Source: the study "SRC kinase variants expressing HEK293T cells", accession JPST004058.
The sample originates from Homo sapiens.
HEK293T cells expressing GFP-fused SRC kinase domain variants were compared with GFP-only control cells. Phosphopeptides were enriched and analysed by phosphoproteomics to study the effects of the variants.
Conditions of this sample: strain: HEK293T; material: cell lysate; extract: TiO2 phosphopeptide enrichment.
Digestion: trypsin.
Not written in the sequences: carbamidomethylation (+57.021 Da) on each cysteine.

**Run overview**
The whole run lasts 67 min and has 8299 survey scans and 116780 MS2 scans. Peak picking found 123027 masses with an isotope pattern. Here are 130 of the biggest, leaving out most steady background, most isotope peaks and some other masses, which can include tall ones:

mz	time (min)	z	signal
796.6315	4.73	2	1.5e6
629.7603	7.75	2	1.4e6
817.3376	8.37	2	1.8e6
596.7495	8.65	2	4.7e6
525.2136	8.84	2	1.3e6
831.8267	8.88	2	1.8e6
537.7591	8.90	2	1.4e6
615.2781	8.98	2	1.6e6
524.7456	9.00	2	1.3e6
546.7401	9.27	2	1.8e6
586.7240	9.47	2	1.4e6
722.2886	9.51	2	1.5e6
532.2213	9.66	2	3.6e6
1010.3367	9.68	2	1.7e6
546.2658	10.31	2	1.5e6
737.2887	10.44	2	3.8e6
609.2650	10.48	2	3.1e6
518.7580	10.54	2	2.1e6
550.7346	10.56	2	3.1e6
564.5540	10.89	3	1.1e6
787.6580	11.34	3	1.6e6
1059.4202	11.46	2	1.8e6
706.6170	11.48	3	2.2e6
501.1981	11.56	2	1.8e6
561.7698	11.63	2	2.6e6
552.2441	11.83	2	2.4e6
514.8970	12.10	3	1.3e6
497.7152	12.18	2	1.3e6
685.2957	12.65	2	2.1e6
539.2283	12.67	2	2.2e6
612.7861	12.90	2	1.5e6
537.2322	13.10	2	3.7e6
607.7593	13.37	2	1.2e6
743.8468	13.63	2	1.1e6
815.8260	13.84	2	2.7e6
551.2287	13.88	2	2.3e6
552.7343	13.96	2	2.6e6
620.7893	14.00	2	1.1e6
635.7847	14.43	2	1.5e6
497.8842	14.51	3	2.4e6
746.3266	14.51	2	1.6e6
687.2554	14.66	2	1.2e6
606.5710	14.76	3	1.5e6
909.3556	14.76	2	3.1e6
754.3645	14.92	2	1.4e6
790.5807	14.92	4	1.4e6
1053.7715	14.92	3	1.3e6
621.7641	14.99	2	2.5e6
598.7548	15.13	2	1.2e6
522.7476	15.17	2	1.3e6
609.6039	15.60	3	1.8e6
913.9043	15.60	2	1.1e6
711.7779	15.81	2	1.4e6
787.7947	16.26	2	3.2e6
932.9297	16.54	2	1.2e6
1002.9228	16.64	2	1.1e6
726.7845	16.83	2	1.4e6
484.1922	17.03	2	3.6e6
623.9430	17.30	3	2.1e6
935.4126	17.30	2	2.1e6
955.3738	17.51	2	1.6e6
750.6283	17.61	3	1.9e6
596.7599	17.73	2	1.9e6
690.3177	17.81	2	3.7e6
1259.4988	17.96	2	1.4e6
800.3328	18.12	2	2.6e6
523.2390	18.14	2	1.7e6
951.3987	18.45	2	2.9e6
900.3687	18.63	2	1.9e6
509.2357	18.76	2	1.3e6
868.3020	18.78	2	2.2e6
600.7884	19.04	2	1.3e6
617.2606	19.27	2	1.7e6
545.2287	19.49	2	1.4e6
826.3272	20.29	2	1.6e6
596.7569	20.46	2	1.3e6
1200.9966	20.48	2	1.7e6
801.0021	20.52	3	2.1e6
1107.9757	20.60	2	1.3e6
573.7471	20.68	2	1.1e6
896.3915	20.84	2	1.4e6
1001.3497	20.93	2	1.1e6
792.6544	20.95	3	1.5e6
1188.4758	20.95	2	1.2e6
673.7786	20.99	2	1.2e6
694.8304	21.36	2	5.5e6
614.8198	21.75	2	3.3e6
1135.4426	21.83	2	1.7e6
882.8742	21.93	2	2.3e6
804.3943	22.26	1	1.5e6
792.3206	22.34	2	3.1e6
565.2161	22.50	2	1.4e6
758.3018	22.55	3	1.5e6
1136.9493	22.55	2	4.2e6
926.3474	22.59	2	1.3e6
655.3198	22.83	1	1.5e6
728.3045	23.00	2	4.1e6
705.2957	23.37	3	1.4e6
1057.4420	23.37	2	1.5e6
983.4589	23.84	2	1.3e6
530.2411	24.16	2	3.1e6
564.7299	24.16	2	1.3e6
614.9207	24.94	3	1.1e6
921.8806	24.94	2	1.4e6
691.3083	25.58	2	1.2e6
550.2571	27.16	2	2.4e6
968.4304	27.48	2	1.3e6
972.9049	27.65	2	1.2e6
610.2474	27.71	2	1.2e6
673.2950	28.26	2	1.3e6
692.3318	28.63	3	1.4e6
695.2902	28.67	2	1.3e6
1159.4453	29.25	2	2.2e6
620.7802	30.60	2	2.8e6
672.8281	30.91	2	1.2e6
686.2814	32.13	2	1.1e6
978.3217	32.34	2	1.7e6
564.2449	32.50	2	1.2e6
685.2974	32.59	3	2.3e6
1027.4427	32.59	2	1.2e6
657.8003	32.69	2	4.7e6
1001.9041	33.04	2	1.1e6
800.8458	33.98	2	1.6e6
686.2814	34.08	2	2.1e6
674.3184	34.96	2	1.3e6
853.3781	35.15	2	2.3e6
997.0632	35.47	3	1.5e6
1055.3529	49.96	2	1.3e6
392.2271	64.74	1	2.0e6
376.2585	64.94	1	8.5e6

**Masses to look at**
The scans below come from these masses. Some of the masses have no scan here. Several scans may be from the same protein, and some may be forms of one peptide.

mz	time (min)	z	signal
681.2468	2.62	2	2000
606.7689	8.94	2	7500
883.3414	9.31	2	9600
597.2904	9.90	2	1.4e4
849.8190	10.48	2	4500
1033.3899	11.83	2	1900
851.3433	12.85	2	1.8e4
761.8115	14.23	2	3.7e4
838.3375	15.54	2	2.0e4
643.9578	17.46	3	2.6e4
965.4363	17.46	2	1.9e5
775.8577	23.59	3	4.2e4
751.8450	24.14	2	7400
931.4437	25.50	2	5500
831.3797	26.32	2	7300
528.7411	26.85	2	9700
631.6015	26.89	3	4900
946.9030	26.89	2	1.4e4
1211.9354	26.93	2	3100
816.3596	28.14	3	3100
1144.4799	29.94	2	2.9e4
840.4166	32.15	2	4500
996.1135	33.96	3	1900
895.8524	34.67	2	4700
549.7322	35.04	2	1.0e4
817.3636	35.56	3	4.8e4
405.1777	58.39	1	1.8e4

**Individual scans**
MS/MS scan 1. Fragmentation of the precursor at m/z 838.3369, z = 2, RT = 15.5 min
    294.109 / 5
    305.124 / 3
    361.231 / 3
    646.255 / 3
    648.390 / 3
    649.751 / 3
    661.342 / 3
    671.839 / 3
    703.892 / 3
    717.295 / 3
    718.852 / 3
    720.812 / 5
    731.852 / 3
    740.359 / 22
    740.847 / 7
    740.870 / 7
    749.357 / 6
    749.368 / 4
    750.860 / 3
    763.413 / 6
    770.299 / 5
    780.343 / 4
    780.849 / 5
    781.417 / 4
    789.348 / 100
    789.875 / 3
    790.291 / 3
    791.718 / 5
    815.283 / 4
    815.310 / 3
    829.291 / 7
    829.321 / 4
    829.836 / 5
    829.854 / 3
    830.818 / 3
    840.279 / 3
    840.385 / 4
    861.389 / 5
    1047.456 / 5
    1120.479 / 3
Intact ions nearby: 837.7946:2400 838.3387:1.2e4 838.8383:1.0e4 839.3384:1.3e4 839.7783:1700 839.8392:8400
Interpretation: HKLT(+79.97)VSDGES(+79.97)GEEK
P(correct): 0.50
Close rivals: HKLTVS(+79.97)DGES(+79.97)GEEK - 0.40
The site of the modification is ambiguous.
Matched peaks (first sequence): b3-H2O 361.231 | b6-H3PO4 648.390 | y7-H3PO4 717.295 | y13-H3PO4(2+) 720.812 | b7-H3PO4 763.413 | parent-H3PO4(2+) 789.348 | y7 815.283 | parent-H2O(2+) 829.321 | parent-NH3(2+) 829.836 | b7 861.389 | b9 1047.456

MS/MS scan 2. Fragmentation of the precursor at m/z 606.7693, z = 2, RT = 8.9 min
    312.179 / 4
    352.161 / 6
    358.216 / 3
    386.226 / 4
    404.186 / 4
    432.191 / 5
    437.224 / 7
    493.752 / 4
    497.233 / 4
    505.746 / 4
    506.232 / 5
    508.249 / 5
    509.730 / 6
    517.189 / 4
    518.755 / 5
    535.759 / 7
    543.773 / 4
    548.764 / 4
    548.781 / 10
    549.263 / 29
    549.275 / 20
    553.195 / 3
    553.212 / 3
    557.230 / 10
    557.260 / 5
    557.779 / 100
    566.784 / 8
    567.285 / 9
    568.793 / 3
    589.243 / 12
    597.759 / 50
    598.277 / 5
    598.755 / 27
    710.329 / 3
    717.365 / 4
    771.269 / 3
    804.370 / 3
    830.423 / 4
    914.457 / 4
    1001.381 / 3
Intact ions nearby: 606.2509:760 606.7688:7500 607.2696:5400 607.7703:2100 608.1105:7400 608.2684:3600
Interpretation: QRTS(+79.97)GSGFHR
P(correct): 0.45
Close rivals: QRT(+79.97)SGSGFHR - 0.30; QRTSGS(+79.97)GFHR - 0.15
The site of the modification is ambiguous.
Matched peaks (first sequence): y2 312.179 | a3 358.216 | y9-H3PO4(2+) 493.752 | b4 553.212 | parent-H3PO4(2+) 557.779 | parent-H2O(2+) 597.759

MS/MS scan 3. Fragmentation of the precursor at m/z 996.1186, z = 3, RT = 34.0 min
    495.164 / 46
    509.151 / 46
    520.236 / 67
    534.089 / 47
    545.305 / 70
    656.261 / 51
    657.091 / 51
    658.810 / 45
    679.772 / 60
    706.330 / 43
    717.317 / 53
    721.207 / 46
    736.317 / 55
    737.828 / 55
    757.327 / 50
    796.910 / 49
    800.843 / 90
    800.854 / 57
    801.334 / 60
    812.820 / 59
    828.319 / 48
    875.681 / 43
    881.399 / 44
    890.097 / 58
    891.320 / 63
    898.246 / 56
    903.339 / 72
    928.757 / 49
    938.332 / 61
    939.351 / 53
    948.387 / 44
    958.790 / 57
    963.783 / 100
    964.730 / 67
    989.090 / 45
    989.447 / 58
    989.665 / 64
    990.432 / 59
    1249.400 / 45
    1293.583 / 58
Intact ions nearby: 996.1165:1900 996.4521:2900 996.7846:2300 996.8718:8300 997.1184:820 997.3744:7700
Interpretation: not identified

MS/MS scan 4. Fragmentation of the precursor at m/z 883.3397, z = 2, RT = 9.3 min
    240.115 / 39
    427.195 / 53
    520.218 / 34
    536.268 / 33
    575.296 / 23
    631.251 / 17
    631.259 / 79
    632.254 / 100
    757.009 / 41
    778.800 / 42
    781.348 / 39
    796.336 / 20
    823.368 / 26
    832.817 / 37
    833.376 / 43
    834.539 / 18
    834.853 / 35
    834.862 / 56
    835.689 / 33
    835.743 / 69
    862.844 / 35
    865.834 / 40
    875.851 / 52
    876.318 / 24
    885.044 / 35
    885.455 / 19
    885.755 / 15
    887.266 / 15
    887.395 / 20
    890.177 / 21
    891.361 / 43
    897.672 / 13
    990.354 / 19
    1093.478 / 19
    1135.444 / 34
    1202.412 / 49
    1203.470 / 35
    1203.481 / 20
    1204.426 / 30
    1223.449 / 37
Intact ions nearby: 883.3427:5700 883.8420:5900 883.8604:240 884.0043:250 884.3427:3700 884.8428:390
Interpretation: THSTHPDDEDSGPY(+79.97)K
P(correct): 0.90
Close rivals: -
Matched peaks: b4 427.195 | y5 631.251 | y14(2+) 832.817 | b8 891.361 | y8 990.354

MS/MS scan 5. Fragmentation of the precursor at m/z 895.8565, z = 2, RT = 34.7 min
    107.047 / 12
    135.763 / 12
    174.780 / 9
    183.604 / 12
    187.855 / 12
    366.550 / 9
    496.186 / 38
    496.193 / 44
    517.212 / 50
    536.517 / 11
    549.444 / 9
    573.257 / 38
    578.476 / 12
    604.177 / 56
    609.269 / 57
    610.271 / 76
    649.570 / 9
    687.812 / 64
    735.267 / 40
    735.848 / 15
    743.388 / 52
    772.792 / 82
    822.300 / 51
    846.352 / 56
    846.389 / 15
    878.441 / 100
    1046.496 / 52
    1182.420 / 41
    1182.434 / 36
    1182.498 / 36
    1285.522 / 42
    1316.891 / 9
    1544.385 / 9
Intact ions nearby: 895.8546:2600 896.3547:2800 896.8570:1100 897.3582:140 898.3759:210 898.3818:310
Interpretation: TFCSLSCLSSY(+79.97)EEK
P(correct): 0.90
Close rivals: -
Matched peaks: b4 496.186 | b5 609.269 | y5 735.267 | y6 822.300 | y9 1182.434

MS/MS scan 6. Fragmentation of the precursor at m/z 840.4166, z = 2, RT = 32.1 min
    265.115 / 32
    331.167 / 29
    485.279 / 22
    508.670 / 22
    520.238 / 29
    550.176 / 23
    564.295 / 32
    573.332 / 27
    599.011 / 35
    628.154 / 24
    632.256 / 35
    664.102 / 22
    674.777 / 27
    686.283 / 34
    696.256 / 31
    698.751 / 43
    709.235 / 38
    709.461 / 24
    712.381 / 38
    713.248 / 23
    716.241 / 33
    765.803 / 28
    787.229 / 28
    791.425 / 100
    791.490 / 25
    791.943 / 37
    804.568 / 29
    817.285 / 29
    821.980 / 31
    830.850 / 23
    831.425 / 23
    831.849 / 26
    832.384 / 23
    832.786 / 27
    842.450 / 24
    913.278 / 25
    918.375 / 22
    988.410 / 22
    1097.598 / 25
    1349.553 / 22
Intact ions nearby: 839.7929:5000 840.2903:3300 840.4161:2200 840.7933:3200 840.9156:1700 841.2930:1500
Interpretation: LREVIEIEDAS(+79.97)PTK
P(correct): 0.45
Close rivals: LREVIEIEDASPT(+79.97)K - 0.15
The site of the modification is ambiguous.
Matched peaks (first sequence): y5-H3PO4 485.279 | parent-H3PO4(2+) 791.425 | parent-H2O(2+) 831.425 | b9 1097.598

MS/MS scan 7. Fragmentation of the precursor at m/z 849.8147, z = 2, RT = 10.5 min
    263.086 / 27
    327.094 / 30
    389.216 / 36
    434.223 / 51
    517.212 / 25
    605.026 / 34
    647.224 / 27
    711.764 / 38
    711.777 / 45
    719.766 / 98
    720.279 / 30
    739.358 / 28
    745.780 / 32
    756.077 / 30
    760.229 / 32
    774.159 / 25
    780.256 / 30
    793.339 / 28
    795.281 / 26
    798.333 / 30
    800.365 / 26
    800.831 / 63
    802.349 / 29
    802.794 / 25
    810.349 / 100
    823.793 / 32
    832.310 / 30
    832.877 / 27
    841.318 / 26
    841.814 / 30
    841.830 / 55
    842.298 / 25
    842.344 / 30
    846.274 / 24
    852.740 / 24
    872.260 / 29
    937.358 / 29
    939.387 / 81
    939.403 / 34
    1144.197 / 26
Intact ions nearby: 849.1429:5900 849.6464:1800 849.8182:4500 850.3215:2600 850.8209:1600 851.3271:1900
Interpretation: MEQQY(+79.97)ESSSDGTEK
P(correct): 0.90
Close rivals: -
Matched peaks: y4 434.223 | b4 517.212 | y11-NH3(2+) 647.224 | y12(2+) 719.766 | b5 760.229 | parent-H3PO4(2+) 800.831 | y8 810.349 | b6-NH3 872.260 | y9 939.387

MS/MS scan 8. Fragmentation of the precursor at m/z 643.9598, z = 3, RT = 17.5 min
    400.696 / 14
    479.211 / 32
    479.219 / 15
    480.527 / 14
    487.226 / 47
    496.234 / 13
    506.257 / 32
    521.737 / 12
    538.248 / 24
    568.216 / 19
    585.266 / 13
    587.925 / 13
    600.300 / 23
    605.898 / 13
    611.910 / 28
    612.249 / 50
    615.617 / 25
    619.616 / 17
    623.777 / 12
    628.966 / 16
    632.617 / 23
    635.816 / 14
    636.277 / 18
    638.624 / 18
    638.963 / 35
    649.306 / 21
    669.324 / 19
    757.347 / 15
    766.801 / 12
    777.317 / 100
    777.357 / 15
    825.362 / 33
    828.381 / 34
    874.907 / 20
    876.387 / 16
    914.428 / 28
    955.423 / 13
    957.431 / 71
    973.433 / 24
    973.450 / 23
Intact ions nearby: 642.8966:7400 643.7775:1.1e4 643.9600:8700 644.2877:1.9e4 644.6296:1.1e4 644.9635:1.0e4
Interpretation: LREDENAEPVGTTY(+79.97)QK
P(correct): 0.90
Close rivals: -
Matched peaks: b8(2+) 479.219 | y8(2+) 487.226 | b6 757.347 | y6 777.317 | b7 828.381 | y7 876.387 | y8-H2O 955.423 | b8 957.431 | y8 973.433

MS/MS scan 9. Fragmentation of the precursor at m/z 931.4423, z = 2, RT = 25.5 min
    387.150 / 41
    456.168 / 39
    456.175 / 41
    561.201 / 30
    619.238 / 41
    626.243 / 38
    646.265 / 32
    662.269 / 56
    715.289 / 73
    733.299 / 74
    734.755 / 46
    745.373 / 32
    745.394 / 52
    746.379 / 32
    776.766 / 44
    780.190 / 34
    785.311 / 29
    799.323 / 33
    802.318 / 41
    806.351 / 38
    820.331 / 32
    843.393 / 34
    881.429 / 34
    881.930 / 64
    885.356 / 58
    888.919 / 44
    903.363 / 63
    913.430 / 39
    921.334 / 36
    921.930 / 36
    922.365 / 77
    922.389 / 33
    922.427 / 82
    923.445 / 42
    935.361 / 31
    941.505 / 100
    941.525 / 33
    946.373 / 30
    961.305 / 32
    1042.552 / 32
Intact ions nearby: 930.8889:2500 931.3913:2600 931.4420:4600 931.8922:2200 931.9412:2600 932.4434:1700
Interpretation: SPSDSSTASTPVAEQIER
P(correct): 0.90
Close rivals: -
Matched peaks: b4 387.150 | b5-H2O 456.175 | b7 662.269 | b8-H2O 715.289 | b8 733.299 | b9-H2O 802.318 | b9 820.331 | b10-H2O 903.363 | y8 941.505 | y9 1042.552

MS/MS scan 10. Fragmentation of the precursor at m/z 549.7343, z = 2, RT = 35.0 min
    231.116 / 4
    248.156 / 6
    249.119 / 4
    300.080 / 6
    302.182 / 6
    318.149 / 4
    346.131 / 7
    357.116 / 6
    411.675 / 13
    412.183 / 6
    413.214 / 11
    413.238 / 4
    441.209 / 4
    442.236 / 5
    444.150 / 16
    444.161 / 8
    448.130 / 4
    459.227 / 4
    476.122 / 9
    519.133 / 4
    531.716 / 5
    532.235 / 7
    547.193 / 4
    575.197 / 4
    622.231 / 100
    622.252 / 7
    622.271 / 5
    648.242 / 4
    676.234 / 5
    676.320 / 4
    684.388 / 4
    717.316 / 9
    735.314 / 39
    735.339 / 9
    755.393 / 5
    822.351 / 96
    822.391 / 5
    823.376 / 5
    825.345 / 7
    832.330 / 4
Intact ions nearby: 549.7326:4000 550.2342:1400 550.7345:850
Interpretation: EFSIY(+79.97)MTK
P(correct): 0.98
Close rivals: -
Matched peaks: y2 248.156 | a2 249.119 | y6(2+) 411.675 | internal-SIY(+79.97) 444.150 | b4-H2O 459.227 | internal-Y(+79.97)MT 476.122 | internal-SIY(+79.97)M 575.197 | y4 622.231 | y5-H2O 717.316 | y5 735.314 | y6 822.351

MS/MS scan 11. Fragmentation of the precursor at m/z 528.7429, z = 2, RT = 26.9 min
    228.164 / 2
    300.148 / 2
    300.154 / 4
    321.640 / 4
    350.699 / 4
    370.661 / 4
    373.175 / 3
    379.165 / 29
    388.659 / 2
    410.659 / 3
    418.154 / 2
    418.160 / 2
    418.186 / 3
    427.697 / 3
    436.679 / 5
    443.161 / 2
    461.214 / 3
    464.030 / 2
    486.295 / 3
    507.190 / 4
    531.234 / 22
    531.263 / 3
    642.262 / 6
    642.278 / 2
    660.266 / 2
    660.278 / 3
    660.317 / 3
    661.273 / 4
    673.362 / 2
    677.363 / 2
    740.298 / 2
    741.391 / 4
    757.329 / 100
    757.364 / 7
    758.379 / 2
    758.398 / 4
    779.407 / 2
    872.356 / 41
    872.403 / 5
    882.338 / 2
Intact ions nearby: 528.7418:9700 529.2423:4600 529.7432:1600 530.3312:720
Interpretation: ALDPEIY(+79.97)R
P(correct): 0.99
Close rivals: -
Matched peaks: b3 300.154 | y4-H2O(2+) 321.640 | y5-NH3(2+) 370.661 | y5(2+) 379.165 | y2 418.154 | y6(2+) 436.679 | y3 531.234 | y4-H2O 642.262 | y4 660.278 | y5-NH3 740.298 | y5 757.329 | y6 872.356

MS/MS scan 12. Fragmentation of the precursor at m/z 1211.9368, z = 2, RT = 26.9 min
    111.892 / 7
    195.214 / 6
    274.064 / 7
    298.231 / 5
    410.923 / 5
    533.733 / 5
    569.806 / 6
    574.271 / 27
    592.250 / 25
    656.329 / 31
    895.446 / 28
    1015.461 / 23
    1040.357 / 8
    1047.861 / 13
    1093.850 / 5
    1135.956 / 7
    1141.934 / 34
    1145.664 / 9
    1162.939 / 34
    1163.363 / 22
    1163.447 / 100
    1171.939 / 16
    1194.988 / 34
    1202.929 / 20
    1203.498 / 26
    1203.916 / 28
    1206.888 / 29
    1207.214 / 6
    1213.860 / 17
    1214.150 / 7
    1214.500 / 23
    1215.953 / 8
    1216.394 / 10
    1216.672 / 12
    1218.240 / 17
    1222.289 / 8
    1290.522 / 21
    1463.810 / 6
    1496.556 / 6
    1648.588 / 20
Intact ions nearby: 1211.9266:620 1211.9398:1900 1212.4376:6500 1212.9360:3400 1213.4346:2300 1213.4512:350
Interpretation: YY(+79.97)MSDDISRDSDGMDEQCR
P(correct): 0.30
Close rivals: YYMS(+79.97)DDISRDSDGMDEQCR - 0.10; YYMSDDISRDS(+79.97)DGMDEQCR - 0.10
The site of the modification is ambiguous.
Matched peaks (first sequence): y4 592.250 | parent-H3PO4(2+) 1162.939 | parent-H2O(2+) 1202.929

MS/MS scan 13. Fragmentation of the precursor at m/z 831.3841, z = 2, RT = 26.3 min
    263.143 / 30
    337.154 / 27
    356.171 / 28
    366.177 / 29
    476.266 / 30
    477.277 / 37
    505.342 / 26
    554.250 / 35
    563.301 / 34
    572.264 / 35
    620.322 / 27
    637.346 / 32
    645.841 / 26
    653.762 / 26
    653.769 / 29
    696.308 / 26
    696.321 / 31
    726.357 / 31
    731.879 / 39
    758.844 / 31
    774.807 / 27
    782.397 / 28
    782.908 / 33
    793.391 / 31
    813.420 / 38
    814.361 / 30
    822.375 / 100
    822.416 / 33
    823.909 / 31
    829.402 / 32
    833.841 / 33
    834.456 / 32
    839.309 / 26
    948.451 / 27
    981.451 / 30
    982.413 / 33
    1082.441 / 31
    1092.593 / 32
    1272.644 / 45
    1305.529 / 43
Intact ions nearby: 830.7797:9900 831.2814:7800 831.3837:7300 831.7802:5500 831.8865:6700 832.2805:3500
Interpretation: HLDTLTEHY(+79.97)DIPK
P(correct): 0.80
Close rivals: HLDT(+79.97)LTEHYDIPK - 0.05
The site of the modification is ambiguous.
Matched peaks (first sequence): b3 366.177 | parent-H3PO4(2+) 782.397 | parent-H2O(2+) 822.375 | y8 1082.441 | b10 1305.529

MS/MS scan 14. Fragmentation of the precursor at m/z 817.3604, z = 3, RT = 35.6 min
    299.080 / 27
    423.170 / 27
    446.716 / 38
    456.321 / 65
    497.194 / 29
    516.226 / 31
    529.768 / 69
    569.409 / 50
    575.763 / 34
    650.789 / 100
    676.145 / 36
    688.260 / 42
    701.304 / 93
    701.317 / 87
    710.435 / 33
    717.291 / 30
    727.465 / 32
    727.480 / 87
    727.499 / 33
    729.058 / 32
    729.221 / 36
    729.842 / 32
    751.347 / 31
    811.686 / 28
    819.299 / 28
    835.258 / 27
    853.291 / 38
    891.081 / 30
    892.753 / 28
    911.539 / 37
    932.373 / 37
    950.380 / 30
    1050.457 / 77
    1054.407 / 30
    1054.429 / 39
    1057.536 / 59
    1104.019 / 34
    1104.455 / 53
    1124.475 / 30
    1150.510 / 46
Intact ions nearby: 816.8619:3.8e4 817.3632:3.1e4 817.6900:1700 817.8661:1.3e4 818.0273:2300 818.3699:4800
Interpretation: KLDDSCSGSVTY(+79.97)SY(+79.97)SALIVPK
P(correct): 0.85
Close rivals: -
Matched peaks: b8-H2O(2+) 423.170 | y4 456.321 | b10-H2O(2+) 516.226 | y5 569.409 | b11(2+) 575.763 | y10(2+) 650.789 | b12-H2O(2+) 688.260 | y11(2+) 701.304 | y7-NH3 710.435 | y7 727.465 | parent-NH3(3+) 811.686 | b14-H2O(2+) 853.291 | b9-H2O 932.373 | b9 950.380 | b18(2+) 1054.429 | y9 1057.536 | b11 1150.510

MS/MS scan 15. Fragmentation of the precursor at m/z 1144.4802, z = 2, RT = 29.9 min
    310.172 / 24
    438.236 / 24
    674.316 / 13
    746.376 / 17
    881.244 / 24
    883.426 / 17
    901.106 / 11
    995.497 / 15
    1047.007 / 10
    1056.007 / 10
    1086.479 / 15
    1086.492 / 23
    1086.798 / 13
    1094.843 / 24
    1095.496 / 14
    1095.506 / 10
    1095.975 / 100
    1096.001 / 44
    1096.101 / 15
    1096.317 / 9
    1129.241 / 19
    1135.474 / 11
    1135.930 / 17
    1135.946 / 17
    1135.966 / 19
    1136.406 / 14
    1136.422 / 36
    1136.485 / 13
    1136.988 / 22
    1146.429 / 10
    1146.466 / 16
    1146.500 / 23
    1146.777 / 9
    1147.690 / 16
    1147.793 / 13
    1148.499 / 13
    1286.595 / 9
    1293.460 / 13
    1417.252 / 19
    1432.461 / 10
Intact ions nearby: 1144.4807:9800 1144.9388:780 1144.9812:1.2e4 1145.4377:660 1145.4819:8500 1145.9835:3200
Interpretation: RTGSNIS(+79.97)GAS(+79.97)SDISLDEQYK
P(correct): 0.10
Close rivals: RTGS(+79.97)NIS(+79.97)GASSDISLDEQYK - 0.10; RTGS(+79.97)NISGAS(+79.97)SDISLDEQYK - 0.10; RTGSNIS(+79.97)GASS(+79.97)DISLDEQYK - 0.05
The site of the modification is ambiguous.
Matched peaks (first sequence): y2 310.172 | y3 438.236 | y8 995.497 | parent-H3PO4(2+) 1095.496 | parent-H2O(2+) 1135.474 | parent-NH3(2+) 1135.966 | b12 1293.460

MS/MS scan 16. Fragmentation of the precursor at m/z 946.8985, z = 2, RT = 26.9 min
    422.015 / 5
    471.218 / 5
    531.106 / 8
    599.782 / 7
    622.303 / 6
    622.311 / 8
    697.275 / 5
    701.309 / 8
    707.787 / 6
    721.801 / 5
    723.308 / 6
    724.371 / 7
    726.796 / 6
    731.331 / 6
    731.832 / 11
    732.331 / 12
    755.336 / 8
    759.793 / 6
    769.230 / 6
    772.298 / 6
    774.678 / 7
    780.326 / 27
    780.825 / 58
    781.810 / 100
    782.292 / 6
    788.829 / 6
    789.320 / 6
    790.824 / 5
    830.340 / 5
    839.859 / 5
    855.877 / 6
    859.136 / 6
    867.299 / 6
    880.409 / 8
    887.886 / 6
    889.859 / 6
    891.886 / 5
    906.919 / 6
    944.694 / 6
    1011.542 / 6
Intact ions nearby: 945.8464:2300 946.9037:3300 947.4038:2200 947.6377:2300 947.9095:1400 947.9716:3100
Interpretation: LAEQAERY(+79.97)DDMAAAMK
P(correct): 0.60
Close rivals: -
Matched peaks: y6 622.303 | y13-NH3(2+) 781.810

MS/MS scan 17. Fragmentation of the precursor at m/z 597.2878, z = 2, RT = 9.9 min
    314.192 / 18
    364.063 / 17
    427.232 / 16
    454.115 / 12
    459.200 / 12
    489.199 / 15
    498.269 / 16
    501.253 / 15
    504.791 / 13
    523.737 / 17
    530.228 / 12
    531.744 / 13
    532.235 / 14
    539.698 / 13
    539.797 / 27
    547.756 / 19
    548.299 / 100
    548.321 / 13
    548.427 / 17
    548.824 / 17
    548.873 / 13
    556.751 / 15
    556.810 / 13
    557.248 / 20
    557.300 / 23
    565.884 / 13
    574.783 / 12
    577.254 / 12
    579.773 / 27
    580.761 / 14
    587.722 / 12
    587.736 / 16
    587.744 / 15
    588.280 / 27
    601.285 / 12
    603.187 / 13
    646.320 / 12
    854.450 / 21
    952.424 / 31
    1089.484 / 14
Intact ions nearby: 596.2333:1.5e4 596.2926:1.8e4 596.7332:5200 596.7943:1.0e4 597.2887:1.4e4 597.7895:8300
Interpretation: unassigned

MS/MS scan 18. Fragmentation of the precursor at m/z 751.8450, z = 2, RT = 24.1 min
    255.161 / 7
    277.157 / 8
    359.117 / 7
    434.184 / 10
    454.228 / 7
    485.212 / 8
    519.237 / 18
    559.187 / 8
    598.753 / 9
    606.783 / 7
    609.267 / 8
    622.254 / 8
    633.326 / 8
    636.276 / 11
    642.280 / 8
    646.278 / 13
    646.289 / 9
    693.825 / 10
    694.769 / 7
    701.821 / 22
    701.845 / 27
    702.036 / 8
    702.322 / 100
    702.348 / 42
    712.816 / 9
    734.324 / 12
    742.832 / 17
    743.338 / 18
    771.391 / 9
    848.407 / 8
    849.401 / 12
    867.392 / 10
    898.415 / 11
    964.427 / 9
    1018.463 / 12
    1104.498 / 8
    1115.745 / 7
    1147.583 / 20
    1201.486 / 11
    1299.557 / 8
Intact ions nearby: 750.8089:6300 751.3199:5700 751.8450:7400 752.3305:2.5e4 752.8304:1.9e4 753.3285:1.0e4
Interpretation: LY(+79.97)KDDQLLDDGK
P(correct): 0.90
Close rivals: -
Matched peaks: y4 434.184 | b3 485.212 | parent-H2O(2+) 742.832 | parent-NH3(2+) 743.338 | y7-NH3 771.391 | y9 1018.463 | b10 1299.557

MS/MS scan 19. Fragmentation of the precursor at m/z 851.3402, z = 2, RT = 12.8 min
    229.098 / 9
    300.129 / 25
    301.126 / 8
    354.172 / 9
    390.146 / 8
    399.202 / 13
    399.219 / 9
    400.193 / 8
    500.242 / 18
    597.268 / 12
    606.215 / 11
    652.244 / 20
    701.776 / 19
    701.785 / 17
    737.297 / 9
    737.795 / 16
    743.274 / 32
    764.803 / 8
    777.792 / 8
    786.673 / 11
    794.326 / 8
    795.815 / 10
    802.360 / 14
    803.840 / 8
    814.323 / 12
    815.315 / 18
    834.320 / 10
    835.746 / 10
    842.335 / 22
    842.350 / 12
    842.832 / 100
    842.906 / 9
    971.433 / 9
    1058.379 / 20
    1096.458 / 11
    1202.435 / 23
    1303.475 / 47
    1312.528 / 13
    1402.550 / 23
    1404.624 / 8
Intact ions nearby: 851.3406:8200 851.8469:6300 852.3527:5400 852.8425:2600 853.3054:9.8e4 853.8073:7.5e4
Interpretation: NNAVTGSEDAHTDY(+79.97)K
P(correct): 0.99
Close rivals: -
Matched peaks: b2 229.098 | b3 300.129 | y2 390.146 | b4 399.202 | b5 500.242 | y4 606.215 | y11(2+) 652.244 | y12(2+) 701.776 | y13(2+) 737.297 | y5 743.274 | y14(2+) 794.326 | parent-H3PO4(2+) 802.360 | y6 814.323 | parent-H2O(2+) 842.335 | parent-NH3(2+) 842.832 | y8 1058.379 | b11 1096.458 | y10 1202.435 | y11 1303.475 | b13 1312.528 | y12 1402.550

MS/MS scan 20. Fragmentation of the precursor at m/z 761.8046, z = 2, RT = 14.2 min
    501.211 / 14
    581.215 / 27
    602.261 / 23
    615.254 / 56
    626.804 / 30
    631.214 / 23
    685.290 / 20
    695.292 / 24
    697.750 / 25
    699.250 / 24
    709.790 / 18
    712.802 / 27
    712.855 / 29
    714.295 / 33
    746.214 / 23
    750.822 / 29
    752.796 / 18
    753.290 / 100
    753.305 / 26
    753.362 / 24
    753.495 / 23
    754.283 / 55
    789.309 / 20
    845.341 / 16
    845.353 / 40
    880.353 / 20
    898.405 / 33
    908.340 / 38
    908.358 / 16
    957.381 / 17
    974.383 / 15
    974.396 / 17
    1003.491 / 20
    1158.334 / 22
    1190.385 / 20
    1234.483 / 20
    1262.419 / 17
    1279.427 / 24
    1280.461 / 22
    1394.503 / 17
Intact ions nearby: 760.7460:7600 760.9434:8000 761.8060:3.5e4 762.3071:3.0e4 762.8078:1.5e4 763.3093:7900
Interpretation: KCEMETEY(+79.97)QPK
P(correct): 0.99
Close rivals: -
Matched peaks: y4 615.254 | b9-H2O(2+) 631.214 | y10(2+) 697.750 | parent-H3PO4(2+) 712.802 | parent-H2O(2+) 752.796 | parent-NH3(2+) 753.290 | y6 845.341 | a7 880.353 | b7 908.340 | y7 974.383 | y9 1234.483 | b9-NH3 1262.419 | b9 1279.427 | y10 1394.503

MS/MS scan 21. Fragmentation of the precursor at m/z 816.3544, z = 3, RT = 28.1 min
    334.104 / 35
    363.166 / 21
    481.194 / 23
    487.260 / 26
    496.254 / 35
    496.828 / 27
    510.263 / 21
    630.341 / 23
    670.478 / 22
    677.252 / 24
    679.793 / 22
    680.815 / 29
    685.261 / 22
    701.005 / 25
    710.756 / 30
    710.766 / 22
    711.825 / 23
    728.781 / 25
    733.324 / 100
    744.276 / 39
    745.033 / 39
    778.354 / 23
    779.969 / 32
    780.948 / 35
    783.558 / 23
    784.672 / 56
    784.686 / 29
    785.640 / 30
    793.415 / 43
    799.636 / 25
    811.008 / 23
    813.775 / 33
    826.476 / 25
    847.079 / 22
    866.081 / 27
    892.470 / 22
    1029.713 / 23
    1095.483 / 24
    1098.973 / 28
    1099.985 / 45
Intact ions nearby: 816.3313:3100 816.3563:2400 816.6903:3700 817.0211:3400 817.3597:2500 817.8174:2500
Interpretation: YSPTS(+79.97)PKYS(+79.97)PTSPTYSPTTPK
P(correct): 0.30
Close rivals: YSPTSPKY(+79.97)S(+79.97)PTSPTYSPTTPK - 0.10; YSPTS(+79.97)PKY(+79.97)SPTSPTYSPTTPK - 0.10; YSPTSPKYS(+79.97)PTS(+79.97)PTYSPTTPK - 0.05
The site of the modification is ambiguous.
Matched peaks (first sequence): y9-H2O(2+) 487.260 | y9(2+) 496.254 | y6 630.341 | b12-H3PO4(2+) 679.793 | b11(2+) 685.261 | b12(2+) 728.781 | y7 793.415 | y19(2+) 1098.973

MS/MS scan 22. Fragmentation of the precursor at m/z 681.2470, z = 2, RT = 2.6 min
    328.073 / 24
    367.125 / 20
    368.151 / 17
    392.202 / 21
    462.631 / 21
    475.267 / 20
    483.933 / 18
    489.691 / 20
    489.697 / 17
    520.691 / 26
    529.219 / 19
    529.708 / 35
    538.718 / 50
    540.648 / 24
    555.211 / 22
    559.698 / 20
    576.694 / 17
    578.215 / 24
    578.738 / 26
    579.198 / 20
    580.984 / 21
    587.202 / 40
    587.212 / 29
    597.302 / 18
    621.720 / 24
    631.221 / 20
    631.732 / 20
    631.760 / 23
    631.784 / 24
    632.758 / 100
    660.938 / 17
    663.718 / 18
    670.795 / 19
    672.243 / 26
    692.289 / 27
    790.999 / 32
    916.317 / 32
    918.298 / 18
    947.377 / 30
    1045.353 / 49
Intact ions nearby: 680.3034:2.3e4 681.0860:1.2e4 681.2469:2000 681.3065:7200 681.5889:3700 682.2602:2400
Interpretation: TSQEGS(+79.97)SDDAER
P(correct): 0.85
Close rivals: TSQEGSS(+79.97)DDAER - 0.05
The site of the modification is ambiguous.
Matched peaks (first sequence): y10(2+) 587.202 | y11-H2O(2+) 621.720 | parent-H2O(2+) 672.243 | y6 692.289 | y8 916.317 | y9-H3PO4 947.377 | y9 1045.353

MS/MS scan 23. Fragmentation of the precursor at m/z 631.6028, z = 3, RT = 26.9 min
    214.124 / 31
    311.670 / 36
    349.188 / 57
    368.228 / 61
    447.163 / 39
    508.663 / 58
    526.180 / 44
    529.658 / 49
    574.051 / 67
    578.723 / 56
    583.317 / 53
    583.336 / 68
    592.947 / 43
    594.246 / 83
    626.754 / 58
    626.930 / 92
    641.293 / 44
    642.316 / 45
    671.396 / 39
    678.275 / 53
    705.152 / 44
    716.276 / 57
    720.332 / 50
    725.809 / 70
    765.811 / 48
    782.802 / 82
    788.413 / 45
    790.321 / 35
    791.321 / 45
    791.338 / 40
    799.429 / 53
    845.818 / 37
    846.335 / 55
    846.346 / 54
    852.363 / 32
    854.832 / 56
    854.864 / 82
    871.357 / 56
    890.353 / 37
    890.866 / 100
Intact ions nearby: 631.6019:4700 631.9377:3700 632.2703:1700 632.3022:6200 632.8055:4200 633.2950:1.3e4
Interpretation: LAEQAERY(+79.97)DDMAAAMK
P(correct): 0.90
Close rivals: -
Matched peaks: y3 349.188 | b6 642.316 | y13(2+) 790.321 | y14-H2O(2+) 845.818 | y14-NH3(2+) 846.335 | y8 852.363 | y14(2+) 854.832 | y15(2+) 890.353

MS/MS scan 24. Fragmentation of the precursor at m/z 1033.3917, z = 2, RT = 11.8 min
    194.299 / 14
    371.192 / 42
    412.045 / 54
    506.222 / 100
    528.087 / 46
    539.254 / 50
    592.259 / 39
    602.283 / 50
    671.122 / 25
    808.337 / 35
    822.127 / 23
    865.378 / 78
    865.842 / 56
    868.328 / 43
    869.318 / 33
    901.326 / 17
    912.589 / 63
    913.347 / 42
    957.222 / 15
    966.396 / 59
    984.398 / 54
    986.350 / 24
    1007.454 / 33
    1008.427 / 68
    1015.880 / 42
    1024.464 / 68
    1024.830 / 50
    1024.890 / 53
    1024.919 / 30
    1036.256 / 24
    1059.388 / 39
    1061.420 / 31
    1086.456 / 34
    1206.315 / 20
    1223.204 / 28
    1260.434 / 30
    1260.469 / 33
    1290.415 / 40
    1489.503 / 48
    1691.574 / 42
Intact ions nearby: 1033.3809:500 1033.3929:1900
Interpretation: EIQSGSSS(+79.97)SDAEESSEDNK
P(correct): 0.35
Close rivals: EIQSGSS(+79.97)SSDAEESSEDNK - 0.25; EIQSGSSSS(+79.97)DAEESSEDNK - 0.15; EIQSGS(+79.97)SSSDAEESSEDNK - 0.05
The site of the modification is ambiguous.
Matched peaks (first sequence): b3 371.192 | y5 592.259 | b6 602.283 | y7 808.337 | parent-H3PO4(2+) 984.398 | y9 1008.427 | parent-NH3(2+) 1024.890

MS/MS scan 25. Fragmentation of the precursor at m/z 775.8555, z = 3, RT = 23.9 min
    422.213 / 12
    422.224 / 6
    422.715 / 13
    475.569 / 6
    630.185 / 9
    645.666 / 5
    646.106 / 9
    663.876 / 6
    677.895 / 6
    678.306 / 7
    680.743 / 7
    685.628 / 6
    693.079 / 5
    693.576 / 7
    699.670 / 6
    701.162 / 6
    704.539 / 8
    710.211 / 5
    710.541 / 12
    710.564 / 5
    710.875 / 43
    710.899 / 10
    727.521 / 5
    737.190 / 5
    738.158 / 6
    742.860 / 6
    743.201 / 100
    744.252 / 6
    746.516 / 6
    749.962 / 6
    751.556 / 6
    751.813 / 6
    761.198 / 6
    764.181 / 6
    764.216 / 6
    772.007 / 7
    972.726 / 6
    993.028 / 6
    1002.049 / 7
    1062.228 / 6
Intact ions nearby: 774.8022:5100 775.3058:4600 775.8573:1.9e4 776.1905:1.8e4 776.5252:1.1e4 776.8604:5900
Interpretation: unknown

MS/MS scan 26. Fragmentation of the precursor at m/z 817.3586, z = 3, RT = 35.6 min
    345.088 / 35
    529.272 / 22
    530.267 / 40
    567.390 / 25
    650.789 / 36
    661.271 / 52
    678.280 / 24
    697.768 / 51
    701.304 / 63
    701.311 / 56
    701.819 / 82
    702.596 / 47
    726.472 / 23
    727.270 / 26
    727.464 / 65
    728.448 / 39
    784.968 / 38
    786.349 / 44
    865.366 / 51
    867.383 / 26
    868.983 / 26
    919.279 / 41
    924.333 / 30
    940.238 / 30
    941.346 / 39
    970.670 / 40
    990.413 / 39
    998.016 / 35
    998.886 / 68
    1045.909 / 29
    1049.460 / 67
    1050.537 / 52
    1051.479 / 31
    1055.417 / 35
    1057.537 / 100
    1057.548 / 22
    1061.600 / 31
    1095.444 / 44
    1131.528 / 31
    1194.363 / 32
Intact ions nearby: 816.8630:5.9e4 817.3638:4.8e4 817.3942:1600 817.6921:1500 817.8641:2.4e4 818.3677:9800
Same precursor as scan 14 and at about the same time. Shared peaks include that scan's y9, y10(2+) and y11(2+).
Interpretation: KLDDSCSGSVTY(+79.97)SY(+79.97)SALIVPK
P(correct): 0.90
Close rivals: -
Matched peaks: y9(2+) 529.272 | y10(2+) 650.789 | y11(2+) 701.311 | y11(2+) 13C 701.819 | b16(2+) 941.346 | b18-NH3(2+) 1045.909 | b10 1049.460 | y9 1057.537 | b19-NH3(2+) 1095.444

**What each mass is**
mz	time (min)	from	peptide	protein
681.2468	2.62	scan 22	TSQEGS(+79.97)SDDAER (site uncertain)	ATRX
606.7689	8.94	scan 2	QRTS(+79.97)GSGFHR (site uncertain)	WTAP
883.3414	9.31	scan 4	THSTHPDDEDSGPY(+79.97)K	POLR2A
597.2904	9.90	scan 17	not assigned	-
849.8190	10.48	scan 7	MEQQY(+79.97)ESSSDGTEK	ATRX
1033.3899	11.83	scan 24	EIQSGSSS(+79.97)SDAEESSEDNK (site uncertain)	ATRX
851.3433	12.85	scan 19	NNAVTGSEDAHTDY(+79.97)K	ALG13
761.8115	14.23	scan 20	KCEMETEY(+79.97)QPK	PABIR1
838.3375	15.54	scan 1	HKLT(+79.97)VSDGES(+79.97)GEEK (site uncertain)	ATRX
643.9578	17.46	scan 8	LREDENAEPVGTTY(+79.97)QK	DBN1
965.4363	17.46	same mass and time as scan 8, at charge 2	LREDENAEPVGTTY(+79.97)QK	DBN1
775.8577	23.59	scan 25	not assigned	-
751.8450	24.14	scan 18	LY(+79.97)KDDQLLDDGK	ELOB
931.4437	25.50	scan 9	SPSDSSTASTPVAEQIER	DBN1
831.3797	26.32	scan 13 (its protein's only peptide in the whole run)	HLDTLTEHY(+79.97)DIPK (site uncertain)	FAM32A (rests on one peptide)
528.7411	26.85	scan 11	ALDPEIY(+79.97)R	ALG13
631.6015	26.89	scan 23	LAEQAERY(+79.97)DDMAAAMK	YWHAG (or a close relative)
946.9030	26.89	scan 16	LAEQAERY(+79.97)DDMAAAMK (uncertain)	YWHAG (or a close relative), if the peptide is right
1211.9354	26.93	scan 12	YY(+79.97)MSDDISRDSDGMDEQCR (only a guess)	ATRX, if the peptide is right
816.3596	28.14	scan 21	YSPTS(+79.97)PKYS(+79.97)PTSPTYSPTTPK (only a guess)	POLR2A, if the peptide is right
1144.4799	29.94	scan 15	RTGSNIS(+79.97)GAS(+79.97)SDISLDEQYK (only a guess)	OSBP, if the peptide is right
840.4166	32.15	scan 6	LREVIEIEDAS(+79.97)PTK (only a guess)	ATRX, if the peptide is right
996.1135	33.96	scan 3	not assigned	-
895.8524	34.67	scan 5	TFCSLSCLSSY(+79.97)EEK	ZMYM1
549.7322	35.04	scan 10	EFSIY(+79.97)MTK	GOT2
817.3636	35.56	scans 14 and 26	KLDDSCSGSVTY(+79.97)SY(+79.97)SALIVPK	ATRX
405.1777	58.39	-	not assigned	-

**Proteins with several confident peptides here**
- Scans 1, 7, 14, 22, 24 and 26: 5 peptides of Transcriptional regulator ATRX (ATRX, P46100). These scans cover residues 330-350, 870-881, 1005-1018, 1148-1166 and 1343-1356 of its 2492 residues. Scans 6 and 12 may belong here too.
- Scans 8 and 9: 2 peptides of Drebrin (DBN1, Q16643). These scans cover residues 150-165 and 337-354 of its 649 residues.
- Scans 11 and 19: 2 peptides of UDP-N-acetylglucosamine transferase subunit ALG13 (ALG13, Q9NP73). These scans cover residues 397-411 and 459-466 of its 1137 residues.